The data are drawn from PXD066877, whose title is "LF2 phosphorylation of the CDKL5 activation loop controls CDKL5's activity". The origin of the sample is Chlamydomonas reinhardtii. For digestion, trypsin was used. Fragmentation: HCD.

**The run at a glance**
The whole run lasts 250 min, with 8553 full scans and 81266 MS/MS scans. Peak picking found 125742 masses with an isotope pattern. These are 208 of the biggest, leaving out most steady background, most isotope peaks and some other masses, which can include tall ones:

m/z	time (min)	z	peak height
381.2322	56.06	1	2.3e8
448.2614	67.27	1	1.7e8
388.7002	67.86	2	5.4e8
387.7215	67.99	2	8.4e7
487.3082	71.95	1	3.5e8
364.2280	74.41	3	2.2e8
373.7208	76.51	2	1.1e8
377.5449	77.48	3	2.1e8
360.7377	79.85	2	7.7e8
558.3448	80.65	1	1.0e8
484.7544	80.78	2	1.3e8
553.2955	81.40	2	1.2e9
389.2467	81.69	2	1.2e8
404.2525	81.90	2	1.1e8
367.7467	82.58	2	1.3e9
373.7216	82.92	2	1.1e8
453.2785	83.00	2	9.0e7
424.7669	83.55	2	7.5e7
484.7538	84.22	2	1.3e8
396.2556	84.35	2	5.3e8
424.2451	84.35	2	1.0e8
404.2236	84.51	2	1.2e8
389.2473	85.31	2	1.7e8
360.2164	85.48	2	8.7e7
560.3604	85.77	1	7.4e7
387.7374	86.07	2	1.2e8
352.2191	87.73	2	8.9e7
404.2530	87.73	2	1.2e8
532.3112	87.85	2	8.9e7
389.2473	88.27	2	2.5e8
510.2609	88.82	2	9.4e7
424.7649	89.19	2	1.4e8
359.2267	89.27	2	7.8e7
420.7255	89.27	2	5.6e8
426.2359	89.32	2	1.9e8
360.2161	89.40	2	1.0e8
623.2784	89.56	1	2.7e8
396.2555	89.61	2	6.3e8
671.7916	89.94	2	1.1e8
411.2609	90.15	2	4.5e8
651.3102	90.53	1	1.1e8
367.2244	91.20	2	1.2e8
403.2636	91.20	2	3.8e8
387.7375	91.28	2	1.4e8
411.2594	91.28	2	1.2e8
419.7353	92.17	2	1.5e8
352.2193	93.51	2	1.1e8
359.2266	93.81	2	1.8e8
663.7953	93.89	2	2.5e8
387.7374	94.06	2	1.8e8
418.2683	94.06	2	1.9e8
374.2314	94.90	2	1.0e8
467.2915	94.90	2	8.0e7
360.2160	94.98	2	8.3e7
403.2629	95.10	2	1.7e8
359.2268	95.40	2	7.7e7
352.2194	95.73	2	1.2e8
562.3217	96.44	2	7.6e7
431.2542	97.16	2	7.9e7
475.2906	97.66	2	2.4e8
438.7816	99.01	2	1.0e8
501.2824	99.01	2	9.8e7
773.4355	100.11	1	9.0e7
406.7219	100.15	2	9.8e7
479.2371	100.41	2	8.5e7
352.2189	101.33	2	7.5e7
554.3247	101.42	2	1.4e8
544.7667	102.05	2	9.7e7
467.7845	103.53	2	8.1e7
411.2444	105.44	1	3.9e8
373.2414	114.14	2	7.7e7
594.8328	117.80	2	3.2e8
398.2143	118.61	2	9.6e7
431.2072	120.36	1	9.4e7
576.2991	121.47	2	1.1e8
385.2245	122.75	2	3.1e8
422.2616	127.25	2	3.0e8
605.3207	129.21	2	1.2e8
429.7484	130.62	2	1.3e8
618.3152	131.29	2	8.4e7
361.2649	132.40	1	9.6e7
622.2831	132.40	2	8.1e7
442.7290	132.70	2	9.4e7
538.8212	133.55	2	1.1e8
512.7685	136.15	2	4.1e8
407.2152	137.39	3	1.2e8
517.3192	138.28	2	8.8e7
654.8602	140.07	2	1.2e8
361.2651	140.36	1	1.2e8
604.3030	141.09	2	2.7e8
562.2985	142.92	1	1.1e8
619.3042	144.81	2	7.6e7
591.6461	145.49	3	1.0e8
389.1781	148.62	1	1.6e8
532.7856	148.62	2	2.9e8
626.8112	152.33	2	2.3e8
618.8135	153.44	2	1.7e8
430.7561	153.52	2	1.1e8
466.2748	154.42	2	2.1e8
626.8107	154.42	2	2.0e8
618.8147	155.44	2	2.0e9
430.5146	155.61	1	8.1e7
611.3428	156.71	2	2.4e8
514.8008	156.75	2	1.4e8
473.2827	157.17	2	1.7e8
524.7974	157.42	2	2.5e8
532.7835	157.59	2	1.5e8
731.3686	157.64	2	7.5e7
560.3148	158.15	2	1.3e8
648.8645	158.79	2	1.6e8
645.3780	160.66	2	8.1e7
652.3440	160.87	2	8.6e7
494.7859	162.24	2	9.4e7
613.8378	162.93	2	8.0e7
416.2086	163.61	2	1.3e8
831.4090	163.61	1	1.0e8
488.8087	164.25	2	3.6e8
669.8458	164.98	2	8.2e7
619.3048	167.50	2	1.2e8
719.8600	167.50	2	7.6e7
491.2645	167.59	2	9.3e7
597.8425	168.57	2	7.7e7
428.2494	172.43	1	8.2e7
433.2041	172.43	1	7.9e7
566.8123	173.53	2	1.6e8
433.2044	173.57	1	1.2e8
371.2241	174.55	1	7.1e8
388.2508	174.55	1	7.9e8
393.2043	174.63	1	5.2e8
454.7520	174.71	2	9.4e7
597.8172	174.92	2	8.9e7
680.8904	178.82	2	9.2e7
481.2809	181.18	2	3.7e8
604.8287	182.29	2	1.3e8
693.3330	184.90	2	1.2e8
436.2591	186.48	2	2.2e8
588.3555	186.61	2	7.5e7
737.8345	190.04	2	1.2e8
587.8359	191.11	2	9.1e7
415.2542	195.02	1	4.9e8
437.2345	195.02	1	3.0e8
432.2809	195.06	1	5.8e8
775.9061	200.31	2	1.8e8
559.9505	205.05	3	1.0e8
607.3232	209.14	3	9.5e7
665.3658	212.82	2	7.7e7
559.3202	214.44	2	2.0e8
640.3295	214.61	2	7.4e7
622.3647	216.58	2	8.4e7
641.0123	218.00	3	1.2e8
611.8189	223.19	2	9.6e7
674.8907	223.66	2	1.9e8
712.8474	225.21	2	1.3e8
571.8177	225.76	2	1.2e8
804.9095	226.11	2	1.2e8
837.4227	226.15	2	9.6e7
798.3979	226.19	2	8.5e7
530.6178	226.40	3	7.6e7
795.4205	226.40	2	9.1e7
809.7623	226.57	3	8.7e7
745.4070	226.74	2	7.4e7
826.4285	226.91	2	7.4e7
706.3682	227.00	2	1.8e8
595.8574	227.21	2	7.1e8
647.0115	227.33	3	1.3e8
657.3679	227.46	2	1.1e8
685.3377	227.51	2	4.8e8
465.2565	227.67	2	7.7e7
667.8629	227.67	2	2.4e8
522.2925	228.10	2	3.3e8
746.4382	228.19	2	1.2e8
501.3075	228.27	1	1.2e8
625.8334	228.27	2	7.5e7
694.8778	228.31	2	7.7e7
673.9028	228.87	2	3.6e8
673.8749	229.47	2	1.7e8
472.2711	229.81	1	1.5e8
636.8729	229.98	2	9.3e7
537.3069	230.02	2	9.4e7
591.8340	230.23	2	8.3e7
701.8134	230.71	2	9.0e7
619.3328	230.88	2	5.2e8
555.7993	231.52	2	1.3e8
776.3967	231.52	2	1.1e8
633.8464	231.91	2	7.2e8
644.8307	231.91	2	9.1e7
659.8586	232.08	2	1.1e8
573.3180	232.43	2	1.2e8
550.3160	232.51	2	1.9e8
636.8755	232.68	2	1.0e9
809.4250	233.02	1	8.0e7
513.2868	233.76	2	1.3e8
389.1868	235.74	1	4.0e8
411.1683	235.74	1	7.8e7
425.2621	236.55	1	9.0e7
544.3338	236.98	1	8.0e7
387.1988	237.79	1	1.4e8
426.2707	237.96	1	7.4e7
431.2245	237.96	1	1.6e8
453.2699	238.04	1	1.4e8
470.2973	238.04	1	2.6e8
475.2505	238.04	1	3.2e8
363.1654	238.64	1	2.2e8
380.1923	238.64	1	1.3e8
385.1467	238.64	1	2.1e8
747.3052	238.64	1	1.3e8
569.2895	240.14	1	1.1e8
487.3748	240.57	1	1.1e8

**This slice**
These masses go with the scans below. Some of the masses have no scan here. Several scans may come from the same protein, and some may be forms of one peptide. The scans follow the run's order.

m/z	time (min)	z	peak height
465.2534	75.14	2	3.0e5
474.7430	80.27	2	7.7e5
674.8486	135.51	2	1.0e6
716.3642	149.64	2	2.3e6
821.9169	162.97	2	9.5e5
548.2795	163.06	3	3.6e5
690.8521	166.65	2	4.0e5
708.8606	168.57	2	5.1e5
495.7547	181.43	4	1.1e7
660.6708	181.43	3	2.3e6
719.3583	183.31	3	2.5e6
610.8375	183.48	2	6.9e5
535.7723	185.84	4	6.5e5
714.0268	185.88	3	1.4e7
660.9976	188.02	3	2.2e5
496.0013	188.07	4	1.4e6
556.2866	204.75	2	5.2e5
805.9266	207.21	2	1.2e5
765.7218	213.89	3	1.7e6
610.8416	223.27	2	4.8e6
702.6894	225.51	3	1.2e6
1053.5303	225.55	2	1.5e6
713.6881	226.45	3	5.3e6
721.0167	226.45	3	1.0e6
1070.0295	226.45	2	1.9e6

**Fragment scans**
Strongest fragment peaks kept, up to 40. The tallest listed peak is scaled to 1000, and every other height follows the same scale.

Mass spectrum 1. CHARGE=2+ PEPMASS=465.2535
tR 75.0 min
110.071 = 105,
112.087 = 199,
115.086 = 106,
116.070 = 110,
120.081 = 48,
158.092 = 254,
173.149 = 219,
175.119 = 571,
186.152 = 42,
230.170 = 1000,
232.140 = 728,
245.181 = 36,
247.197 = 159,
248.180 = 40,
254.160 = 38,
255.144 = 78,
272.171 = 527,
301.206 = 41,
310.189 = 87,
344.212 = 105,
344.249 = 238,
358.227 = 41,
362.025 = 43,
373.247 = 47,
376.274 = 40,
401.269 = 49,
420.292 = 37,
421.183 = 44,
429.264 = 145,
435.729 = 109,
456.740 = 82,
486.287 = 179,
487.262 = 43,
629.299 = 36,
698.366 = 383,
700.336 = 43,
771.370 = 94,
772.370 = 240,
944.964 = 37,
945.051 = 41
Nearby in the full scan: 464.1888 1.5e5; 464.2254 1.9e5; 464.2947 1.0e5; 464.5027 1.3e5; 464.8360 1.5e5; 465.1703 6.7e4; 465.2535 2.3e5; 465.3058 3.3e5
Rank 1: (+229.16)-AGAGPDGR
P(correct): 70%
Could also be: (+229.16)-AGAGGPDR, 10%
The evidence is split between these peptides.
From: Uncharacterized protein (CHLRE_03g186850v5, A0A2K3DY51), if the peptide is right
Fragment ions for the first candidate: {"R-NH3 immonium": 112.087, "y1-NH3": 158.092, "y1": 175.119, "tag ion": 230.170, "y2": 232.140, "b1": 301.206, "b2": 358.227, "a3": 401.269, "b3": 429.264, "precursor-NH3 2+": 456.740, "b4": 486.287, "y7": 629.299, "b6": 698.366}

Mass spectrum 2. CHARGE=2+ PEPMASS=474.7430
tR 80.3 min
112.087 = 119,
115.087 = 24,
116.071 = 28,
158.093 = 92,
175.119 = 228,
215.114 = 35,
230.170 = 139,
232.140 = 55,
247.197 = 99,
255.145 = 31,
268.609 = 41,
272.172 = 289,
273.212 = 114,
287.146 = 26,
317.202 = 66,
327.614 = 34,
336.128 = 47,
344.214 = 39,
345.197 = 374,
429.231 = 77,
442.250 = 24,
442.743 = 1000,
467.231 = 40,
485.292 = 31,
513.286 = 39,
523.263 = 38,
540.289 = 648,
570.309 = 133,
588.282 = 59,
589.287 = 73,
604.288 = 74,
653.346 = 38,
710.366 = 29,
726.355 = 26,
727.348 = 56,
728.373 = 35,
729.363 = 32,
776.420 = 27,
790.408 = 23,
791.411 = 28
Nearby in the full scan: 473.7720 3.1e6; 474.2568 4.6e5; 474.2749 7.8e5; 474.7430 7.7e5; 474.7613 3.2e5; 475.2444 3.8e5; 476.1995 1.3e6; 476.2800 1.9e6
Rank 1: (+229.16)-DPAGM(+15.99)GR
P(correct): 90%
From: Nicastrin (CHLRE_06g294400v5, A0A2K3DQH1)
Fragment ions: {"R-NH3 immonium": 112.087, "y1-NH3": 158.093, "y1": 175.119, "y2-NH3": 215.114, "tag ion": 230.170, "y2": 232.140, "a1": 317.202, "b1": 345.197, "b2": 442.250, "precursor-CH4SO 2+": 442.743, "a3": 485.292, "b3": 513.286, "y6-CH4SO": 540.289, "b4": 570.309, "y6": 604.288, "b5-CH4SO": 653.346, "b6-CH4SO": 710.366}

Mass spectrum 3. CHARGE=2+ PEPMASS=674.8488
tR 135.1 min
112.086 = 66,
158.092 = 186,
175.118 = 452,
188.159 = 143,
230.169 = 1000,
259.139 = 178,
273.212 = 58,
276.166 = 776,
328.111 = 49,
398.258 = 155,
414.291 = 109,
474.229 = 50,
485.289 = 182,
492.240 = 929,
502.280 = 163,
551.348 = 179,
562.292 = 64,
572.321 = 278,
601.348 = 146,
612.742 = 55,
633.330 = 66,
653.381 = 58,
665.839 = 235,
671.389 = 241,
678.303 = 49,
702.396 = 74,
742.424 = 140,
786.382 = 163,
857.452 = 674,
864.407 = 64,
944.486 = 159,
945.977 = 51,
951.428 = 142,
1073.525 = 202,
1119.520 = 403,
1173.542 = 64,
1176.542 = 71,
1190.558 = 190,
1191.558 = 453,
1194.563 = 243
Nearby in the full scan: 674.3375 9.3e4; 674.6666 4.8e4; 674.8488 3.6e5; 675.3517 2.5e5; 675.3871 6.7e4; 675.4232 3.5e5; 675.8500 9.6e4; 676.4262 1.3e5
Rank 1: (+229.16)-PASSVADSETR
P(correct): 99%
From: Protein kinase domain-containing protein (CHLRE_14g626466v5, A0A2K3CYC2)
Fragment ions: {"R-NH3 immonium": 112.086, "y1-NH3": 158.092, "y1": 175.118, "tag ion": 230.169, "y2-NH3": 259.139, "y2": 276.166, "b2": 398.258, "y4-H2O": 474.229, "b3": 485.289, "y4": 492.240, "b4": 572.321, "b5-H2O": 653.381, "precursor-H2O 2+": 665.839, "b5": 671.389, "y6": 678.303, "b6": 742.424, "b7": 857.452, "y8": 864.407, "b8": 944.486, "y9": 951.428, "b9": 1073.525}

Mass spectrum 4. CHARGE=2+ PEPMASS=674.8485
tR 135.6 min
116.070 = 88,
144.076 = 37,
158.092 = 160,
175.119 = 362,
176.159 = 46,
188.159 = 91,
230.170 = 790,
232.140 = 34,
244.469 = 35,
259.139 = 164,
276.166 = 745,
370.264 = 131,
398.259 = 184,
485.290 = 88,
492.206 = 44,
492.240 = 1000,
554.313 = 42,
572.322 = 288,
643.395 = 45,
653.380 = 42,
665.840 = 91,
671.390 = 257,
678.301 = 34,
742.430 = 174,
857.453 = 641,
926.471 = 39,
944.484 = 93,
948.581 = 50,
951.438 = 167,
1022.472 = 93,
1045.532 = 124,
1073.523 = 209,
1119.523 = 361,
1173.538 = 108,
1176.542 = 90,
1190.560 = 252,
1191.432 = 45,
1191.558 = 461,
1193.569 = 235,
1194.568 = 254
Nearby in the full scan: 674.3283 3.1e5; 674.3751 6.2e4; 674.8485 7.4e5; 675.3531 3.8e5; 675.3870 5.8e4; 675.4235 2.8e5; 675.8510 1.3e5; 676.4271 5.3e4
Same precursor as scan 3. Recurring here: that scan's b7, b8, b9, y1, y2, y4, y6 and y9.
Rank 1: (+229.16)-PASSVADSETR
P(correct): 99%
From: Protein kinase domain-containing protein (CHLRE_14g626466v5, A0A2K3CYC2)
Fragment ions: {"y1-NH3": 158.092, "y1": 175.119, "tag ion": 230.170, "y2-NH3": 259.139, "y2": 276.166, "a2": 370.264, "b2": 398.259, "b3": 485.290, "y4": 492.240, "b4-H2O": 554.313, "b4": 572.322, "a5": 643.395, "b5-H2O": 653.380, "precursor-H2O 2+": 665.840, "b5": 671.390, "y6": 678.301, "b6": 742.430, "b7": 857.453, "b8-H2O": 926.471, "b8": 944.484, "y9": 951.438, "y10": 1022.472, "a9": 1045.532, "b9": 1073.523}

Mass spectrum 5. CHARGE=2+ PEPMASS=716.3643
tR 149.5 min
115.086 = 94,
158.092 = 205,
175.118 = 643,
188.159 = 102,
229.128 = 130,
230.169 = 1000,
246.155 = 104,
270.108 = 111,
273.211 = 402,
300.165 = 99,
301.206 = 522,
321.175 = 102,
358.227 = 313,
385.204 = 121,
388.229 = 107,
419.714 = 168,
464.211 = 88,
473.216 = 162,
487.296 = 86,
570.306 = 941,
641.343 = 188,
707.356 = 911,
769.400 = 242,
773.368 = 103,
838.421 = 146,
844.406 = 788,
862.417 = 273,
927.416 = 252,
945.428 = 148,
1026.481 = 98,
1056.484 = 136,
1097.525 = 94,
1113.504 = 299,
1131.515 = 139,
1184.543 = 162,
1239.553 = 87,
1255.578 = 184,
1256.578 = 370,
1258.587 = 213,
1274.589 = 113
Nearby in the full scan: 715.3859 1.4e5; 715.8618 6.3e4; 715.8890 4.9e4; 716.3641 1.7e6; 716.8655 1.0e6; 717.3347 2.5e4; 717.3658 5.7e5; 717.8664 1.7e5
Rank 1: no reliable match

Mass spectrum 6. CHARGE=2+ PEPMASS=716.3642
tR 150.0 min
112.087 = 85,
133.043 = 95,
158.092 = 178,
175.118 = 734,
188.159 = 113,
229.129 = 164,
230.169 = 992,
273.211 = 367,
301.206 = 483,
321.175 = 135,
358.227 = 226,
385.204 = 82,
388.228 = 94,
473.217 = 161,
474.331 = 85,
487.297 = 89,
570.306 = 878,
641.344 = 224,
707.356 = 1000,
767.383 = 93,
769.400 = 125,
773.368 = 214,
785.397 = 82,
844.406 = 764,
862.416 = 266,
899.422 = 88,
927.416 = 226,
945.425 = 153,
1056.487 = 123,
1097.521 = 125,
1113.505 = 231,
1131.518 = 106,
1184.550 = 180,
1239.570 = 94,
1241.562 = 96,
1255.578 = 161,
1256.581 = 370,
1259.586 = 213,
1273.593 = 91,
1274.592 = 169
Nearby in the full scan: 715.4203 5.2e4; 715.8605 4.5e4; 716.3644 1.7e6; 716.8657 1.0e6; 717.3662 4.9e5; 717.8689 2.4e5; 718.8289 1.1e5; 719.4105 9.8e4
Rank 1: unassigned

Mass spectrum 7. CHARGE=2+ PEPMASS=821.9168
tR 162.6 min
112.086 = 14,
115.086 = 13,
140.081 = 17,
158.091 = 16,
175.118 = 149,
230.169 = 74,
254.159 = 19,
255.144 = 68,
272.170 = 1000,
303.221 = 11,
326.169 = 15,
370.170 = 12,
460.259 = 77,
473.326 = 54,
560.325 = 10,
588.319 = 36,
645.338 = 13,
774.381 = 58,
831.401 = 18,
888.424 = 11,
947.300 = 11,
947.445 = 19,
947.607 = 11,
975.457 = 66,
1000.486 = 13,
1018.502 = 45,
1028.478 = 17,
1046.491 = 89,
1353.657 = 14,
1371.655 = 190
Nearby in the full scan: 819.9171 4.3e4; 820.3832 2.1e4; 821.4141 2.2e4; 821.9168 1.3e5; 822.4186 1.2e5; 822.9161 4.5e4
Rank 1: (+229.16)-TEQGEGGSAPLDPR
P(correct): 99%
From: spermidine synthase (CHLRE_12g558450v5, A8JGX0)
Fragment ions: {"R-NH3 immonium": 112.086, "y1-NH3": 158.091, "y1": 175.118, "tag ion": 230.169, "y2-H2O": 254.159, "y2-NH3": 255.144, "y2": 272.170, "a1": 303.221, "PLD internal": 326.169, "y3-NH3": 370.170, "b2": 460.259, "a3": 560.325, "b3": 588.319, "b4": 645.338, "b5": 774.381, "b6": 831.401, "b7": 888.424, "b8": 975.457, "a9": 1018.502, "b9-H2O": 1028.478, "b9": 1046.491, "b12": 1371.655}

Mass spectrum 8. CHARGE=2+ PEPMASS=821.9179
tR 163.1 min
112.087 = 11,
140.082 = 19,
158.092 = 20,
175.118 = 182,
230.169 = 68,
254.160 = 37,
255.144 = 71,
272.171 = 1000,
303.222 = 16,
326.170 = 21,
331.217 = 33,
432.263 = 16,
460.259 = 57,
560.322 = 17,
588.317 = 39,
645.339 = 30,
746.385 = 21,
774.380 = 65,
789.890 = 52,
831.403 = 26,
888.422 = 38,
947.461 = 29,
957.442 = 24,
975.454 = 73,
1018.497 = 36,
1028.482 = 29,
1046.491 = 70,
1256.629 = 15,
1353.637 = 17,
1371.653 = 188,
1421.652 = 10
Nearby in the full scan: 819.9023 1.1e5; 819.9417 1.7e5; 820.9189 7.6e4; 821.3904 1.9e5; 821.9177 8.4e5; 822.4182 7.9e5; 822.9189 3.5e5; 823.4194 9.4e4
Same precursor as scan 7. Recurring here: scan 7's b5, b6, b7, b8, b9, b12, y1 and y2.
Rank 1: (+229.16)-TEQGEGGSAPLDPR
P(correct): 99%
From: spermidine synthase (CHLRE_12g558450v5, A8JGX0)
Fragment ions: {"R-NH3 immonium": 112.087, "y1-NH3": 158.092, "y1": 175.118, "tag ion": 230.169, "y2-H2O": 254.160, "y2-NH3": 255.144, "y2": 272.171, "a1": 303.222, "PLD internal": 326.170, "b1": 331.217, "a2": 432.263, "b2": 460.259, "a3": 560.322, "b3": 588.317, "b4": 645.339, "a5": 746.385, "b5": 774.380, "b6": 831.403, "b7": 888.422, "a8": 947.461, "b8-H2O": 957.442, "b8": 975.454, "a9": 1018.497, "b9-H2O": 1028.482, "b9": 1046.491, "b11": 1256.629, "b12-H2O": 1353.637, "b12": 1371.653}

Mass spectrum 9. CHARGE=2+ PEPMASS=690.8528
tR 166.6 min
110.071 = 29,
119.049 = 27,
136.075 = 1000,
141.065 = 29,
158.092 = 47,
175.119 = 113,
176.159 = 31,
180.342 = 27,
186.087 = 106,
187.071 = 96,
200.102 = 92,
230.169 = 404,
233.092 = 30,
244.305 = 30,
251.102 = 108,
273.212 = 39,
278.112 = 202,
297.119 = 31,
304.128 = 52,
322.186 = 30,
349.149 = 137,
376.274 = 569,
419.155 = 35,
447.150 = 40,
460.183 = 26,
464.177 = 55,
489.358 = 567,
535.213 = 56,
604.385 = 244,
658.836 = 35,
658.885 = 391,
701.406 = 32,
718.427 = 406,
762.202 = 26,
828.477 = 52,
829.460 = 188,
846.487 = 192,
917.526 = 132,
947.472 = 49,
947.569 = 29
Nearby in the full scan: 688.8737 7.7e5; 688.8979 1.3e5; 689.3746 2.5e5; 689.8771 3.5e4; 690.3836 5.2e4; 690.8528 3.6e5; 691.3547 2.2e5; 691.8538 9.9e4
Rank 1: ADYNAQNDLK(+229.16)
P(correct): 99%
From: Nicastrin (CHLRE_06g294400v5, A0A2K3DQH1)
Fragment ions: {"Y immonium": 136.075, "NA-CO internal": 158.092, "NA internal": 186.087, "b2": 187.071, "AQ internal": 200.102, "tag ion": 230.169, "YN internal": 278.112, "YNA internal": 349.149, "y1": 376.274, "b4-NH3": 447.150, "b4": 464.177, "y2": 489.358, "b5": 535.213, "y3": 604.385, "y4-NH3": 701.406, "y4": 718.427, "y5-H2O": 828.477, "y5-NH3": 829.460, "y5": 846.487, "y6": 917.526}

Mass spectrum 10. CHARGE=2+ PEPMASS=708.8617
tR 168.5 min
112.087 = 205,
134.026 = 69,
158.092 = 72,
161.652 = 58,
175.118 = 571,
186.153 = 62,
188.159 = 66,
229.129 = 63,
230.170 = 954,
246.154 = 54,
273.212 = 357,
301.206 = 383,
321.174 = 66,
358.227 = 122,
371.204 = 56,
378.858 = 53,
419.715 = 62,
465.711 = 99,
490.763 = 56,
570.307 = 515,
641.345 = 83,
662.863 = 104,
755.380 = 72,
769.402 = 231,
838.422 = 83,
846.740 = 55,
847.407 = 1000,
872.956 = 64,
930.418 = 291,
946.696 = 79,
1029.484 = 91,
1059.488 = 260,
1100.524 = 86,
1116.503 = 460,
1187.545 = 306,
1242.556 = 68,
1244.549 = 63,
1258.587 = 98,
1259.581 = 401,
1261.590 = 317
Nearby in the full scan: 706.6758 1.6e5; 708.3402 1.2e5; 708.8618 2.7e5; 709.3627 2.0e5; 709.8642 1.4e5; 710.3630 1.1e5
Rank 1: (+229.16)-AGPDAQ(+0.98)C(+57.02)VAAAR
P(correct): 98%
From: Importin subunit alpha (CHLRE_02g094350v5, A0A2K3E1G3)
Fragment ions: {"R-NH3 immonium": 112.087, "y1-NH3": 158.092, "y1": 175.118, "y2-NH3": 229.129, "tag ion": 230.170, "y2": 246.154, "a1": 273.212, "b1": 301.206, "b2": 358.227, "y4-NH3": 371.204, "b4": 570.307, "b5": 641.345, "y8": 847.407, "b7": 930.418, "b8": 1029.484, "y10": 1059.488, "b9": 1100.524, "y11": 1116.503}

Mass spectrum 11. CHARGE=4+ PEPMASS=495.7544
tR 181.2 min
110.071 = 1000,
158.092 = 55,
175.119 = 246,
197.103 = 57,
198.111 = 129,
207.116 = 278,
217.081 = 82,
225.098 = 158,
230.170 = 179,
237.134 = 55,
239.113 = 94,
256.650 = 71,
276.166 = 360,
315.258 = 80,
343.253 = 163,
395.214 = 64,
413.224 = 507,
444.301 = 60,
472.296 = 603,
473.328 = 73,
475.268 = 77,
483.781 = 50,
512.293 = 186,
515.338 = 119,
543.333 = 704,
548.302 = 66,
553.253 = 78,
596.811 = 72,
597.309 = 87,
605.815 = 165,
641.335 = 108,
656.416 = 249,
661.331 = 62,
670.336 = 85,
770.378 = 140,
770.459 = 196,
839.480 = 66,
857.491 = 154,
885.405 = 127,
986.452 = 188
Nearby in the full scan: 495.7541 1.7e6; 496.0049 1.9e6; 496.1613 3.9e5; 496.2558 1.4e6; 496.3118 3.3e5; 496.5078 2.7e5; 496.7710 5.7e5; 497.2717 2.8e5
Rank 1: (+229.16)-IEALNSHTDEEVHTR
P(correct): 99%
From: Importin subunit alpha (CHLRE_02g094350v5, A0A2K3E1G3)
Fragment ions: {"H immonium": 110.071, "y1-NH3": 158.092, "y1": 175.119, "SH-CO internal": 197.103, "y3-H2O 2+": 198.111, "y3 2+": 207.116, "TD internal": 217.081, "SH internal": 225.098, "tag ion": 230.170, "VH internal": 237.134, "HT internal": 239.113, "y4 2+": 256.650, "y2": 276.166, "a1": 315.258, "b1": 343.253, "y3-H2O": 395.214, "y3": 413.224, "a2": 444.301, "b2": 472.296, "y4": 512.293, "a3": 515.338, "b3": 543.333, "b8 2+": 548.302, "y9-H2O 2+": 553.253, "b9-H2O 2+": 596.811, "b9-H2O 2+ isotope": 597.309, "b9 2+": 605.815, "y5": 641.335, "b4": 656.416, "b10-H2O 2+": 661.331, "b10 2+": 670.336, "y6": 770.378, "b5": 770.459, "b6-H2O": 839.480, "b6": 857.491, "y7": 885.405, "y8": 986.452}

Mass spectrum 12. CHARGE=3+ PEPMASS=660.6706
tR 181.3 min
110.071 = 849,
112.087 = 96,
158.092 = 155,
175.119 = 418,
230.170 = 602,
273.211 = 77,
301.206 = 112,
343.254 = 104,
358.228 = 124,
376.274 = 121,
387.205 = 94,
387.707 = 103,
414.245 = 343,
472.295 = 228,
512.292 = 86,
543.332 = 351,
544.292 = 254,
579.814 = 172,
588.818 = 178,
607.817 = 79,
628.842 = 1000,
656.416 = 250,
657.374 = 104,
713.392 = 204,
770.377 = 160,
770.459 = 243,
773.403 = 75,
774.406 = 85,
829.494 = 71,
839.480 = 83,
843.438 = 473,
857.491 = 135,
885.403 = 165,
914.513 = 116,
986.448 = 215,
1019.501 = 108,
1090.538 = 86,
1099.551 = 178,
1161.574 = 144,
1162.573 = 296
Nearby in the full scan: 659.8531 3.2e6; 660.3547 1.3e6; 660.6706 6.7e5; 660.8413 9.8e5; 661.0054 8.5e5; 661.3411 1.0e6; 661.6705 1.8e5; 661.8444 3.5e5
The same neutral mass as scan 11, in a different charge state and at about the same time. Recurring here: that scan's b4, b5, b6, y1, y4, y6, y7 and y8.
Rank 1: (+229.16)-IEALNSHTDEEVHTR
P(correct): 99%
From: Importin subunit alpha (CHLRE_02g094350v5, A0A2K3E1G3)
Fragment ions: {"H immonium": 110.071, "R-NH3 immonium": 112.087, "y1-NH3": 158.092, "y1": 175.119, "tag ion": 230.170, "b1": 343.254, "b2": 472.295, "y4": 512.292, "b3": 543.332, "b4": 656.416, "y6": 770.377, "b5": 770.459, "a6": 829.494, "b6-H2O": 839.480, "b6": 857.491, "y7": 885.403, "y8": 986.448}

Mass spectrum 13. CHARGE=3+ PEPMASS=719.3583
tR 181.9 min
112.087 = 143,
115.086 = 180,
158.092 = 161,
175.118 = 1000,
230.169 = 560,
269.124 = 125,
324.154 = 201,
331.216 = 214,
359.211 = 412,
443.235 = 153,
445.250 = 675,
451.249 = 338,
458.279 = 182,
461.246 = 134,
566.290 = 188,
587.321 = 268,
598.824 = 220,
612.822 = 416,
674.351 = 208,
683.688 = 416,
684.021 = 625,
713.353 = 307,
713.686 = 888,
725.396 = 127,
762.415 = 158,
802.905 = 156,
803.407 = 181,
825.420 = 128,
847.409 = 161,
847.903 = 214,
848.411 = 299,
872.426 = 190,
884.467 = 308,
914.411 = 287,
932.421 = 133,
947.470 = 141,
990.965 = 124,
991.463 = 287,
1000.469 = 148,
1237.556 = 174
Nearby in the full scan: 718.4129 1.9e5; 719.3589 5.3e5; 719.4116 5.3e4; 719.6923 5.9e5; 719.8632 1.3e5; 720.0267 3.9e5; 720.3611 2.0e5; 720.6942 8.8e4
Rank 1: (+229.16)-EVESARPPEP(+15.99)C(+57.02)VDAAQR
P(correct): 60%
From: Uncharacterized protein (CHLRE_12g485000v5, A8JHR6), if the peptide is right
Fragment ions: {"R-NH3 immonium": 112.087, "y1-NH3": 158.092, "y1": 175.118, "tag ion": 230.169, "PPE internal": 324.154, "a1": 331.216, "b1": 359.211, "y4": 445.250, "b6 2+": 451.249, "b2": 458.279, "b3": 587.321, "b9 2+": 612.822, "b4": 674.351, "precursor-H2O 3+": 713.353, "precursor-NH3 3+": 713.686, "b13-H2O 2+": 847.409, "b13-H2O 2+ isotope": 847.903, "b13-H2O 2+ 2nd isotope": 848.411, "b6-NH3": 884.467, "y8-H2O": 914.411, "y8": 932.421, "y11-H2O": 1237.556}

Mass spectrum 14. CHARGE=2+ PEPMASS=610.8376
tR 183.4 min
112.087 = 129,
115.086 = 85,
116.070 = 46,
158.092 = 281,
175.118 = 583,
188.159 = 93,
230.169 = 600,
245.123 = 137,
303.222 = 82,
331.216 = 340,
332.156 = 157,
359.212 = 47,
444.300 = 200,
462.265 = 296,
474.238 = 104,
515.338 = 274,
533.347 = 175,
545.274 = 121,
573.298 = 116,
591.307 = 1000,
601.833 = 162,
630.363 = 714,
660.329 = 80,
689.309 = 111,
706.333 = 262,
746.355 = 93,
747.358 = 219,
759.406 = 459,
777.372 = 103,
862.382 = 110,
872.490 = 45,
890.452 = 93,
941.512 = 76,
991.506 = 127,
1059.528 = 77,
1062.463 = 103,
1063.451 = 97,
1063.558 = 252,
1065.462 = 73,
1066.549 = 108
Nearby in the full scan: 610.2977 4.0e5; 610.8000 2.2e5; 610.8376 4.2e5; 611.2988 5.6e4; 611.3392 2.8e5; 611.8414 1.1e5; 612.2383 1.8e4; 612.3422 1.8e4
Rank 1: (+229.16)-TLADELSSR
P(correct): 99%
From: Uncharacterized protein (CHLRE_12g485000v5, A8JHR6)
Fragment ions: {"R-NH3 immonium": 112.087, "y1-NH3": 158.092, "y1": 175.118, "tag ion": 230.169, "y2-NH3": 245.123, "a1": 303.222, "b1": 331.216, "y3-NH3": 332.156, "b2": 444.300, "y4": 462.265, "b3": 515.338, "y5-H2O": 573.298, "y5": 591.307, "precursor-H2O 2+": 601.833, "b4": 630.363, "y6-NH3": 689.309, "y6": 706.333, "b5": 759.406, "y7": 777.372, "b6": 872.490, "y8": 890.452, "b7-H2O": 941.512}

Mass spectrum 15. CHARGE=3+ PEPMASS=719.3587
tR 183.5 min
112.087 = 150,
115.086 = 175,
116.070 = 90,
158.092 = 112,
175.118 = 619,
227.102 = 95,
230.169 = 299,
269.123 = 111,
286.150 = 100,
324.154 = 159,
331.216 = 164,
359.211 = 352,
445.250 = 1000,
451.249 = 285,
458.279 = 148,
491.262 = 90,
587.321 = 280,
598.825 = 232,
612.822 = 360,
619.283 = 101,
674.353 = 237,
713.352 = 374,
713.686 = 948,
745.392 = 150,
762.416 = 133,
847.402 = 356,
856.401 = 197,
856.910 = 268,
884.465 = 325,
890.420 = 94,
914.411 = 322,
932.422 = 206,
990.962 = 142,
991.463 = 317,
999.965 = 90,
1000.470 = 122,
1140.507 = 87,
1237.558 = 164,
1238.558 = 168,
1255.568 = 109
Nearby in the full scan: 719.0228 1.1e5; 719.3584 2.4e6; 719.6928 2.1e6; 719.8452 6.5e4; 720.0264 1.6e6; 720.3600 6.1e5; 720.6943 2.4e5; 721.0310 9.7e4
Rank 1: (+229.16)-EVESARPPEP(+15.99)C(+57.02)VDAAQR
P(correct): 70%
From: Uncharacterized protein (CHLRE_12g485000v5, A8JHR6), if the peptide is right
Fragment ions: {"R-NH3 immonium": 112.087, "y1-NH3": 158.092, "y1": 175.118, "PE internal": 227.102, "tag ion": 230.169, "y2-NH3": 286.150, "PPE internal": 324.154, "a1": 331.216, "b1": 359.211, "y4": 445.250, "b6 2+": 451.249, "b2": 458.279, "b7-NH3 2+": 491.262, "b3": 587.321, "b9 2+": 612.822, "y11-H2O 2+": 619.283, "b4": 674.353, "precursor-H2O 3+": 713.352, "precursor-NH3 3+": 713.686, "b5": 745.392, "b13-H2O 2+": 847.402, "b13 2+": 856.401, "b13 2+ isotope": 856.910, "b6-NH3": 884.465, "y16-H2O 2+": 890.420, "y8-H2O": 914.411, "y8": 932.422, "y10-H2O": 1140.507, "y11-H2O": 1237.558, "y11-H2O isotope": 1238.558, "y11": 1255.568}

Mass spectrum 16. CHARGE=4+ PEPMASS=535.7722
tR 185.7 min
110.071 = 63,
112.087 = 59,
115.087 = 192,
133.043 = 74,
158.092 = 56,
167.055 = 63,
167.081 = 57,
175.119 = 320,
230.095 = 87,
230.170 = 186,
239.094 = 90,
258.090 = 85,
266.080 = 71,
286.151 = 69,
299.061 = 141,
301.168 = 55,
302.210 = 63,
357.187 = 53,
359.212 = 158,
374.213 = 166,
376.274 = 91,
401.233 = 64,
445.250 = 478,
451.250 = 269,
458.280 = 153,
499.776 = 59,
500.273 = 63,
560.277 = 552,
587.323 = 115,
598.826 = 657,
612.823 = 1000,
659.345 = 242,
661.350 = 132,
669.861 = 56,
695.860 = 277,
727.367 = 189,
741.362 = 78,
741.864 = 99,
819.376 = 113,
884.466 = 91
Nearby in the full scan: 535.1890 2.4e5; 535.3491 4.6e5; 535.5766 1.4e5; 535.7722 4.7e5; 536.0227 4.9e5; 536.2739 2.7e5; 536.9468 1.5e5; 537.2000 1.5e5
Rank 1: (+229.16)-EVESARPPEPC(+57.02)VDAAQR
P(correct): 99%
From: Uncharacterized protein (CHLRE_12g485000v5, A8JHR6)
Fragment ions: {"R-NH3 immonium": 112.087, "C(cam) immonium": 133.043, "y1-NH3": 158.092, "y1": 175.119, "PC(+57.02)-CO internal": 230.095, "tag ion": 230.170, "PC(+57.02) internal": 258.090, "y2-NH3": 286.151, "y3-NH3": 357.187, "b1": 359.212, "y3": 374.213, "y4": 445.250, "b6 2+": 451.250, "b2": 458.280, "b7 2+": 499.776, "b7 2+ isotope": 500.273, "y5": 560.277, "b3": 587.323, "b9 2+": 612.823, "y6": 659.345, "b10 2+": 661.350, "b11 2+": 741.362, "b11 2+ isotope": 741.864, "y7": 819.376, "b6-NH3": 884.466}

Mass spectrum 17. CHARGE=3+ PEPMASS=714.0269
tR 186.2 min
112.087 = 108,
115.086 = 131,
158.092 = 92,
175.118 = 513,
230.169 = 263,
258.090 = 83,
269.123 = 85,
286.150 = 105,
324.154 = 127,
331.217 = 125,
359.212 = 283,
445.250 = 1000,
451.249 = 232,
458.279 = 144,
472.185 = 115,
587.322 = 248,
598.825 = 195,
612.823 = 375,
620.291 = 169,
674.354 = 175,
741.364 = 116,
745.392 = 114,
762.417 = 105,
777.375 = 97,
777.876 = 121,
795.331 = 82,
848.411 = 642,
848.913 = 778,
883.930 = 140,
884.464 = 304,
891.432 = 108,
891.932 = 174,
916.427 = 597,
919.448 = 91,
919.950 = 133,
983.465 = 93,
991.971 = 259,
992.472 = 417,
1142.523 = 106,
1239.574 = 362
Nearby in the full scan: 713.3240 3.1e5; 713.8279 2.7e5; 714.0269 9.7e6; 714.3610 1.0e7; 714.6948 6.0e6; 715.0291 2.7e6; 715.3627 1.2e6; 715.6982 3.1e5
The same neutral mass as scan 16, at another charge. Recurring here: that scan's b1, b2, b3, b6 2+, b9 2+, b11 2+, y1 and y4.
Rank 1: (+229.16)-EVESARPPEPC(+57.02)VDAAQR
P(correct): 99%
From: Uncharacterized protein (CHLRE_12g485000v5, A8JHR6)
Fragment ions: {"R-NH3 immonium": 112.087, "y1-NH3": 158.092, "y1": 175.118, "tag ion": 230.169, "PC(+57.02) internal": 258.090, "y2-NH3": 286.150, "PPE internal": 324.154, "a1": 331.217, "b1": 359.212, "y4": 445.250, "b6 2+": 451.249, "b2": 458.279, "PC(+57.02)VD internal": 472.185, "b3": 587.322, "b9 2+": 612.823, "y11 2+": 620.291, "b4": 674.354, "b11 2+": 741.364, "b5": 745.392, "y14 2+": 777.375, "y14 2+ isotope": 777.876, "b13 2+": 848.411, "b13 2+ isotope": 848.913, "b14 2+": 883.930, "b6-NH3": 884.464, "y16 2+": 891.432, "y16 2+ isotope": 891.932, "y8": 916.427, "b15 2+": 919.448, "b15 2+ isotope": 919.950, "y10": 1142.523, "y11": 1239.574}

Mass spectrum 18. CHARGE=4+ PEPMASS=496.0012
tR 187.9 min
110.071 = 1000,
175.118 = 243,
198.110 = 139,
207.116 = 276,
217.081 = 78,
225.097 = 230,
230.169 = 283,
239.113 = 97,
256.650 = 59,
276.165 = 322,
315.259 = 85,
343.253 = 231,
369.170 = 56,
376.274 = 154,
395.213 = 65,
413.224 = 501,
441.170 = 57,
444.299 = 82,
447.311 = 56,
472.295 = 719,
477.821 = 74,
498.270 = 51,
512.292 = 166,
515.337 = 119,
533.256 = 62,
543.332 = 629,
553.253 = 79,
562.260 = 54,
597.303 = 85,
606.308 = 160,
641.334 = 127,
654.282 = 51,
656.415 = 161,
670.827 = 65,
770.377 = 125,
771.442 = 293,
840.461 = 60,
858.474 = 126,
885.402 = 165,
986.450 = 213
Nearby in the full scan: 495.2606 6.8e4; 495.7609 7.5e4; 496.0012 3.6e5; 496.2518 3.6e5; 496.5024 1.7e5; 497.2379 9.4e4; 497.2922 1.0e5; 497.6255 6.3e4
Against scan 12, this peptide measures about 0.99 Da heavier. The peaks in common include scan 12's b2, b3, b4, y1, y4, y6, y7 and y8. Moved by the same mass: that scan's b5 to 771.442, b6 to 858.474.
Rank 1: (+229.16)-IEALN(+0.98)SHTDEEVHTR
P(correct): 99%
From: Importin subunit alpha (CHLRE_02g094350v5, A0A2K3E1G3)
Fragment ions: {"H immonium": 110.071, "y1": 175.118, "y3-H2O 2+": 198.110, "y3 2+": 207.116, "TD internal": 217.081, "SH internal": 225.097, "tag ion": 230.169, "HT internal": 239.113, "y4 2+": 256.650, "y2": 276.165, "a1": 315.259, "b1": 343.253, "y3-H2O": 395.213, "y3": 413.224, "N(+0.98)SHT internal": 441.170, "a2": 444.299, "b2": 472.295, "b7 2+": 498.270, "y4": 512.292, "a3": 515.337, "b3": 543.332, "y9-H2O 2+": 553.253, "y9 2+": 562.260, "b9-H2O 2+": 597.303, "b9 2+": 606.308, "y5": 641.334, "y11-H2O 2+": 654.282, "b4": 656.415, "b10 2+": 670.827, "y6": 770.377, "b5": 771.442, "b6-H2O": 840.461, "b6": 858.474, "y7": 885.402, "y8": 986.450}

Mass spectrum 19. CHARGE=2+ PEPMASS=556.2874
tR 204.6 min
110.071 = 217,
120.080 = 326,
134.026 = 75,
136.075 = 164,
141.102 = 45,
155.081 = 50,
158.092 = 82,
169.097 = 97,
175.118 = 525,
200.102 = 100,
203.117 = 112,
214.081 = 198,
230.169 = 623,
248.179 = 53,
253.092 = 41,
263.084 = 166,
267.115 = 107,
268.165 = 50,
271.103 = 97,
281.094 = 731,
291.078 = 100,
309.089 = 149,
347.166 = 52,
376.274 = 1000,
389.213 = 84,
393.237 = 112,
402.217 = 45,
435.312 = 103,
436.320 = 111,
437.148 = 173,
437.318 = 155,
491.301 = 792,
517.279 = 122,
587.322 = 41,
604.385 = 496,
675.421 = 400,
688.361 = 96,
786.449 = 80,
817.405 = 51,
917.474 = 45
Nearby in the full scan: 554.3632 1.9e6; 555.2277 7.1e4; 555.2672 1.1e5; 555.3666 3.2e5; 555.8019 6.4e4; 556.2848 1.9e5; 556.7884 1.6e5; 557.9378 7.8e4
Rank 1: C(+57.02)FEALDK(+229.16)
P(correct): 95%
From: EF-hand domain-containing protein (CHLRE_16g650750v5, A0A2K3CSU1)
Fragment ions: {"F immonium": 120.080, "tag ion": 230.169, "y1": 376.274, "b3": 437.148, "y2": 491.301, "y3": 604.385, "y4": 675.421, "y5-H2O": 786.449}

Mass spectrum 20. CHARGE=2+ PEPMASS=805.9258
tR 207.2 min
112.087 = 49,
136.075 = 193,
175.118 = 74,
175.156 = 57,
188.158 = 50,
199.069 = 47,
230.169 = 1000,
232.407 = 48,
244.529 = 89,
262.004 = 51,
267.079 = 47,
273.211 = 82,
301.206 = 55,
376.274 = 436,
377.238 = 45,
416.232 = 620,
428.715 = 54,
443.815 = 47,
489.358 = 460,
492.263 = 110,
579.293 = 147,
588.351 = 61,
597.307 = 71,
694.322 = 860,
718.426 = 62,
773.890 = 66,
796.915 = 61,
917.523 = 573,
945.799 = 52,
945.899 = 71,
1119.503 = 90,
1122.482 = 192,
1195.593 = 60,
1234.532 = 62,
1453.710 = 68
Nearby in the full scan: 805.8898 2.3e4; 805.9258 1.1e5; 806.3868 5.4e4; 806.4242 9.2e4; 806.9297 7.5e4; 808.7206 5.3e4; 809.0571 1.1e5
Relative to scan 9, the neutral mass is about 230.15 Da heavier. Shared peaks include that scan's y1, y2, y4 and y6. Moved by the same mass: scan 9's b4 to 694.322.
Rank 1: (+229.16)-ADYN(+0.98)AQNDLK(+229.16)
P(correct): 99%
From: Nicastrin (CHLRE_06g294400v5, A0A2K3DQH1)
Fragment ions: {"Y immonium": 136.075, "tag ion": 230.169, "a1": 273.211, "b1": 301.206, "y1": 376.274, "b2": 416.232, "y2": 489.358, "b3": 579.293, "b4": 694.322, "y4": 718.426, "precursor-H2O 2+": 796.915, "y6": 917.523, "b8": 1122.482}

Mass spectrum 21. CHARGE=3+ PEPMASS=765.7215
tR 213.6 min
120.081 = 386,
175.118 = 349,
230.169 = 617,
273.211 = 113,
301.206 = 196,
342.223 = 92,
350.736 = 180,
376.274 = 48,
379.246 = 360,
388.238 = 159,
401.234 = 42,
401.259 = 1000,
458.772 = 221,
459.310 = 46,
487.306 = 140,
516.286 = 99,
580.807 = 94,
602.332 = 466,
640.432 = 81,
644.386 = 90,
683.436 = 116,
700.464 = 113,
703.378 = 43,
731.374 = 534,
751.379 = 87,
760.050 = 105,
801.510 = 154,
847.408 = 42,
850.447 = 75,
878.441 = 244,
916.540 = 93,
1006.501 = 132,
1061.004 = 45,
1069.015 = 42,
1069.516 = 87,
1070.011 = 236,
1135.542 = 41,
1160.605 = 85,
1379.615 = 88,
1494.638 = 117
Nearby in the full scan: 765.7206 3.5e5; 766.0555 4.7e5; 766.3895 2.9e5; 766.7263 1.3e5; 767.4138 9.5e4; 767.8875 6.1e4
Rank 1: (+229.16)-ASVDEFQEEDDTPAK(+229.16)R
P(correct): 99%
From: EF-hand domain-containing protein (CHLRE_16g650750v5, A0A2K3CSU1)
Fragment ions: {"F immonium": 120.081, "y1": 175.118, "tag ion": 230.169, "a1": 273.211, "b1": 301.206, "y4-NH3 2+": 342.223, "y4 2+": 350.736, "b2": 388.238, "y5 2+": 401.259, "y6 2+": 458.772, "a3": 459.310, "b3": 487.306, "y7 2+": 516.286, "y8 2+": 580.807, "b4": 602.332, "y4-NH3": 683.436, "y4": 700.464, "a5": 703.378, "b5": 731.374, "precursor-NH3 3+": 760.050, "y5": 801.510, "y12 2+": 847.408, "a6": 850.447, "b6": 878.441, "y6": 916.540, "b7": 1006.501, "b8": 1135.542, "y8": 1160.605, "b10": 1379.615, "b11": 1494.638}

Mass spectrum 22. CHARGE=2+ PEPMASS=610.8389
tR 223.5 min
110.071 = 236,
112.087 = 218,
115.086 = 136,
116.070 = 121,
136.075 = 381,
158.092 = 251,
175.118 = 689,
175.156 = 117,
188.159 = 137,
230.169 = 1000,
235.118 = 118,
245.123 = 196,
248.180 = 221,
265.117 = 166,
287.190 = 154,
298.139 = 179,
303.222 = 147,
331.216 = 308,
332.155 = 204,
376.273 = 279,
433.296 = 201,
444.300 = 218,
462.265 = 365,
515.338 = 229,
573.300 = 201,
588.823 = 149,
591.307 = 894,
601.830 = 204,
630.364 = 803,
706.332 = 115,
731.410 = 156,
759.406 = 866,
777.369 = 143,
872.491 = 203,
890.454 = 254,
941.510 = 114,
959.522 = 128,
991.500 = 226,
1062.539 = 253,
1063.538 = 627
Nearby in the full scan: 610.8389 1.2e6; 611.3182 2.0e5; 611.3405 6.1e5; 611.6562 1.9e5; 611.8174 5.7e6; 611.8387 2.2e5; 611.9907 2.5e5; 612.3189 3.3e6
Same precursor as scan 14, but 40 min later. Recurring here: that scan's b5, b6, y1, y4, y5, y6, y7 and y8.
Rank 1: (+229.16)-TLADELSSR
P(correct): 99%
From: Uncharacterized protein (CHLRE_12g485000v5, A8JHR6)
Fragment ions: {"R-NH3 immonium": 112.087, "y1-NH3": 158.092, "y1": 175.118, "tag ion": 230.169, "y2-NH3": 245.123, "a1": 303.222, "b1": 331.216, "y3-NH3": 332.155, "b2": 444.300, "y4": 462.265, "b3": 515.338, "y5-H2O": 573.300, "y5": 591.307, "precursor-H2O 2+": 601.830, "b4": 630.364, "y6": 706.332, "a5": 731.410, "b5": 759.406, "y7": 777.369, "b6": 872.491, "y8": 890.454, "b7-H2O": 941.510, "b7": 959.522}

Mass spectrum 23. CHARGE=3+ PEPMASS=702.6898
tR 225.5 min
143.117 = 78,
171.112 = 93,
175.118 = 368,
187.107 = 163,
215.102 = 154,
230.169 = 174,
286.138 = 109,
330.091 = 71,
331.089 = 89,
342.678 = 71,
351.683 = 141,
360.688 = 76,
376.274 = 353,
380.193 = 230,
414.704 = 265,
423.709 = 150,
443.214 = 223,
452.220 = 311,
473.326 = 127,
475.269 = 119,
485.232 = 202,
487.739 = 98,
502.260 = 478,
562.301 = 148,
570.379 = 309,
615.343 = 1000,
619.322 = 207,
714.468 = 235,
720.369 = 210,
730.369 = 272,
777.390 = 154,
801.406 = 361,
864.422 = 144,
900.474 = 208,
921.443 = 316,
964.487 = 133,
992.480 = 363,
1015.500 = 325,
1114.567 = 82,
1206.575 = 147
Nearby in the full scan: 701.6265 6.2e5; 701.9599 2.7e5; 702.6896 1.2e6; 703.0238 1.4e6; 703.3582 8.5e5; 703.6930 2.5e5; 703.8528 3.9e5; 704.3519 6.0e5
Rank 1: (+229.16)-STGSGTGSGAVDVADLPTER
P(correct): 99%
From: Protein kinase domain-containing protein (CHLRE_14g626466v5, A0A2K3CYC2)
Fragment ions: {"AV-CO internal": 143.117, "AV internal": 171.112, "y1": 175.118, "VD-CO internal": 187.107, "VD internal": 215.102, "tag ion": 230.169, "AVD internal": 286.138, "b3": 475.269, "y4-NH3": 485.232, "y4": 502.260, "b4": 562.301, "y5": 615.343, "b5": 619.322, "b6": 720.369, "y6": 730.369, "b7": 777.390, "y7": 801.406, "b8": 864.422, "y8": 900.474, "b9": 921.443, "a10": 964.487, "b10": 992.480, "y9": 1015.500, "y10": 1114.567, "b12": 1206.575}

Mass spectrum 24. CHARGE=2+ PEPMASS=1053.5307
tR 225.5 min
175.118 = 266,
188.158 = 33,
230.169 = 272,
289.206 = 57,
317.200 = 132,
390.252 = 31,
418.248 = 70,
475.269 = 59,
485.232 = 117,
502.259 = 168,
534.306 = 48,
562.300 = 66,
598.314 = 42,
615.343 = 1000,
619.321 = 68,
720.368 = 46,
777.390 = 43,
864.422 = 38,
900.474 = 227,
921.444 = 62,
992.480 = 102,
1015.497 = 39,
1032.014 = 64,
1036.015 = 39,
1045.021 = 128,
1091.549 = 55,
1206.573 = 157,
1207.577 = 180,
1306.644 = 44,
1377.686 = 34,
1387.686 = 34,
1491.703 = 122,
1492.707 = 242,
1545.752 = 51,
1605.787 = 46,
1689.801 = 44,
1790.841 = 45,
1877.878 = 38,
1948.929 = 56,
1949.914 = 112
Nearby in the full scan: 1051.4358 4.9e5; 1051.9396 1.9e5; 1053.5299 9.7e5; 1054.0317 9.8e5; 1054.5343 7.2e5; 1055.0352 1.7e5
The same neutral mass as scan 23, in a different charge state and at about the same time. Recurring here: scan 23's b9, b10, b12, y1, y4, y5, y8 and y9.
Rank 1: (+229.16)-STGSGTGSGAVDVADLPTER
P(correct): 99%
From: Protein kinase domain-containing protein (CHLRE_14g626466v5, A0A2K3CYC2)
Fragment ions: {"y1": 175.118, "tag ion": 230.169, "a1": 289.206, "b1": 317.200, "a2": 390.252, "b2": 418.248, "b3": 475.269, "y4-NH3": 485.232, "y4": 502.259, "a4": 534.306, "b4": 562.300, "y5-NH3": 598.314, "y5": 615.343, "b5": 619.321, "b6": 720.368, "b7": 777.390, "b8": 864.422, "y8": 900.474, "b9": 921.444, "b10": 992.480, "y9": 1015.497, "b11": 1091.549, "b12": 1206.573, "b12 isotope": 1207.577, "b15": 1491.703}

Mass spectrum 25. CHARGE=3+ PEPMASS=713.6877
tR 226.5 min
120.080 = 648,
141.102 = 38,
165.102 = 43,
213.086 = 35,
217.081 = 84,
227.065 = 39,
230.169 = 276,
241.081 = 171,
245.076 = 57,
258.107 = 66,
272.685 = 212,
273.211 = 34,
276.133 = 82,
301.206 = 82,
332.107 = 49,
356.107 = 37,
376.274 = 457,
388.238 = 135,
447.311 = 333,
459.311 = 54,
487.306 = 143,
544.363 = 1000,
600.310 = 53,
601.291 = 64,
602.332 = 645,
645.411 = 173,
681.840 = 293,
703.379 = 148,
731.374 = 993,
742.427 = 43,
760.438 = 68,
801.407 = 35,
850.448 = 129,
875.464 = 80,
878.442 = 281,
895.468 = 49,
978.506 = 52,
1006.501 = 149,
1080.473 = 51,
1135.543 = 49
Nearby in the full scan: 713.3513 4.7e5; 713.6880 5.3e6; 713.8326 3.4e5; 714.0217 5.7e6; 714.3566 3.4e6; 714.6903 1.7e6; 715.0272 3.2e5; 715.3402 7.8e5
Compared with scan 21, this peptide measures about 156.10 Da lighter. Recurring here: scan 21's b1, b2, b3, b4, b5, b6, b7 and b8. Moved by the same mass, divided by the ion's charge: scan 21's y4 to 544.363 (y3 here), y4 2+ to 272.685 (y3 2+ here), y5 to 645.411 (y4 here), y6 to 760.438 (y5 here).
Rank 1: (+229.16)-ASVDEFQEEDDTPAK(+229.16)
P(correct): 99%
From: EF-hand domain-containing protein (CHLRE_16g650750v5, A0A2K3CSU1)
Fragment ions: {"F immonium": 120.080, "DT internal": 217.081, "DE-H2O internal": 227.065, "tag ion": 230.169, "DE internal": 245.076, "QE internal": 258.107, "y3 2+": 272.685, "a1": 273.211, "FQ internal": 276.133, "b1": 301.206, "DDT internal": 332.107, "y1": 376.274, "b2": 388.238, "y2": 447.311, "a3": 459.311, "b3": 487.306, "y3": 544.363, "b4": 602.332, "y4": 645.411, "a5": 703.379, "b5": 731.374, "y5-H2O": 742.427, "y5": 760.438, "a6": 850.448, "y6": 875.464, "b6": 878.442, "a7": 978.506, "b7": 1006.501, "b8": 1135.543}

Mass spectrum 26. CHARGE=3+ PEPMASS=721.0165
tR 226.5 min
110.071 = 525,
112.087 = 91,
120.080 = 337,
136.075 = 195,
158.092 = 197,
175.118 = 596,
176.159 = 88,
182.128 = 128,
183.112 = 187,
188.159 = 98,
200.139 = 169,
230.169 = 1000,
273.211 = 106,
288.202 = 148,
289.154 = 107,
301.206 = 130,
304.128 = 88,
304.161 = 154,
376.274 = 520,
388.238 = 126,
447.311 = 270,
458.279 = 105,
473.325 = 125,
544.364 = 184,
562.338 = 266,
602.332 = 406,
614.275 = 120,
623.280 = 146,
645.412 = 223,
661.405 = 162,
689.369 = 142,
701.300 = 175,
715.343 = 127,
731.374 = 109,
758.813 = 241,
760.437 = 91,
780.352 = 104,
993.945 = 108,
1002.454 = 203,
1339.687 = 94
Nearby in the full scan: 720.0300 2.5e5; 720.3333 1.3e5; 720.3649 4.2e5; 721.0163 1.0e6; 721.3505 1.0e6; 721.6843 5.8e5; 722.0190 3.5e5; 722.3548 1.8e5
Compared with scan 25, this peptide measures about 21.99 Da heavier. The peaks in common include scan 25's b2, b4, b5, y1, y2, y3, y4 and y5.
Rank 1: (+229.16)-ASVDEFQEEDDTPAK(+229.16) with a sodium ion in place of a proton (+21.982 Da); the site is not settled
P(correct): 90%
From: EF-hand domain-containing protein (CHLRE_16g650750v5, A0A2K3CSU1)
Fragment ions: {"F immonium": 120.080, "tag ion": 230.169, "a1": 273.211, "b1": 301.206, "y1": 376.274, "b2": 388.238, "y2": 447.311, "y3": 544.364, "b4": 602.332, "y4": 645.412, "precursor-NH3 3+": 715.343, "b5": 731.374, "y5": 760.437, "y11 2+": 780.352}

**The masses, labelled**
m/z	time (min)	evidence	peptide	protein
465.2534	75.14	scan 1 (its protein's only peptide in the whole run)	(+229.16)-AGAGPDGR (uncertain)	Uncharacterized protein (A0A2K3DY51), if the peptide is right (rests on one peptide)
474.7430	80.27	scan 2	(+229.16)-DPAGM(+15.99)GR	Nicastrin (A0A2K3DQH1)
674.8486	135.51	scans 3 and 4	(+229.16)-PASSVADSETR	Protein kinase domain-containing protein (A0A2K3CYC2)
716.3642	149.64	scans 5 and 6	no label	-
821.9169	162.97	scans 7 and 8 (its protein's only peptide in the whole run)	(+229.16)-TEQGEGGSAPLDPR	spermidine synthase (A8JGX0) (rests on one peptide)
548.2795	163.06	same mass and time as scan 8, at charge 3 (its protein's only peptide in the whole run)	(+229.16)-TEQGEGGSAPLDPR	spermidine synthase (A8JGX0) (rests on one peptide)
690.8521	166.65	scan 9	ADYNAQNDLK(+229.16)	Nicastrin (A0A2K3DQH1)
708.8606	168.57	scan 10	(+229.16)-AGPDAQ(+0.98)C(+57.02)VAAAR	Importin subunit alpha (A0A2K3E1G3)
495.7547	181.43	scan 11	(+229.16)-IEALNSHTDEEVHTR	Importin subunit alpha (A0A2K3E1G3)
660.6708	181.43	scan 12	(+229.16)-IEALNSHTDEEVHTR	Importin subunit alpha (A0A2K3E1G3)
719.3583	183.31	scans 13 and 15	(+229.16)-EVESARPPEP(+15.99)C(+57.02)VDAAQR (uncertain)	Uncharacterized protein (A8JHR6), if the peptide is right
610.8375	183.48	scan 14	(+229.16)-TLADELSSR	Uncharacterized protein (A8JHR6)
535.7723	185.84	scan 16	(+229.16)-EVESARPPEPC(+57.02)VDAAQR	Uncharacterized protein (A8JHR6)
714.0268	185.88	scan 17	(+229.16)-EVESARPPEPC(+57.02)VDAAQR	Uncharacterized protein (A8JHR6)
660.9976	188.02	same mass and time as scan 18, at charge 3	(+229.16)-IEALN(+0.98)SHTDEEVHTR	Importin subunit alpha (A0A2K3E1G3)
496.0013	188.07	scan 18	(+229.16)-IEALN(+0.98)SHTDEEVHTR	Importin subunit alpha (A0A2K3E1G3)
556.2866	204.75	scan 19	C(+57.02)FEALDK(+229.16)	EF-hand domain-containing protein (A0A2K3CSU1)
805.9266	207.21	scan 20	(+229.16)-ADYN(+0.98)AQNDLK(+229.16)	Nicastrin (A0A2K3DQH1)
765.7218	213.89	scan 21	(+229.16)-ASVDEFQEEDDTPAK(+229.16)R	EF-hand domain-containing protein (A0A2K3CSU1)
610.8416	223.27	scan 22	(+229.16)-TLADELSSR	Uncharacterized protein (A8JHR6)
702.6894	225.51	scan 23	(+229.16)-STGSGTGSGAVDVADLPTER	Protein kinase domain-containing protein (A0A2K3CYC2)
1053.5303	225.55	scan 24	(+229.16)-STGSGTGSGAVDVADLPTER	Protein kinase domain-containing protein (A0A2K3CYC2)
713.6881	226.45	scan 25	(+229.16)-ASVDEFQEEDDTPAK(+229.16)	EF-hand domain-containing protein (A0A2K3CSU1)
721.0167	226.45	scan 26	(+229.16)-ASVDEFQEEDDTPAK(+229.16) with a sodium ion in place of a proton (+21.982 Da) (unlocalised)	EF-hand domain-containing protein (A0A2K3CSU1)
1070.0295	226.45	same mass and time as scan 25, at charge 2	(+229.16)-ASVDEFQEEDDTPAK(+229.16)	EF-hand domain-containing protein (A0A2K3CSU1)

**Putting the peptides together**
- Scans 2, 9 and 20: 2 peptides of Nicastrin (CHLRE_06g294400v5, A0A2K3DQH1). These scans cover residues 141-150 and 552-558 of its 661 residues.
- Scans 3, 4, 23 and 24: 2 peptides of Protein kinase domain-containing protein (CHLRE_14g626466v5, A0A2K3CYC2). These scans cover residues 2-12 and 730-749 of its 889 residues.
- Scans 10, 11, 12 and 18: 2 peptides of Importin subunit alpha (CHLRE_02g094350v5, A0A2K3E1G3). These scans cover residues 243-254 and 694-708 of its 721 residues.
- Scans 14, 16, 17 and 22: 2 peptides of Uncharacterized protein (CHLRE_12g485000v5, A8JHR6). These scans cover residues 16-24 and 335-351 of its 471 residues. Scans 13 and 15 may belong here too.
- Scans 19, 21, 25 and 26: 3 peptides of EF-hand domain-containing protein (CHLRE_16g650750v5, A0A2K3CSU1). These scans cover residues 48-63 and 75-81 of its 255 residues.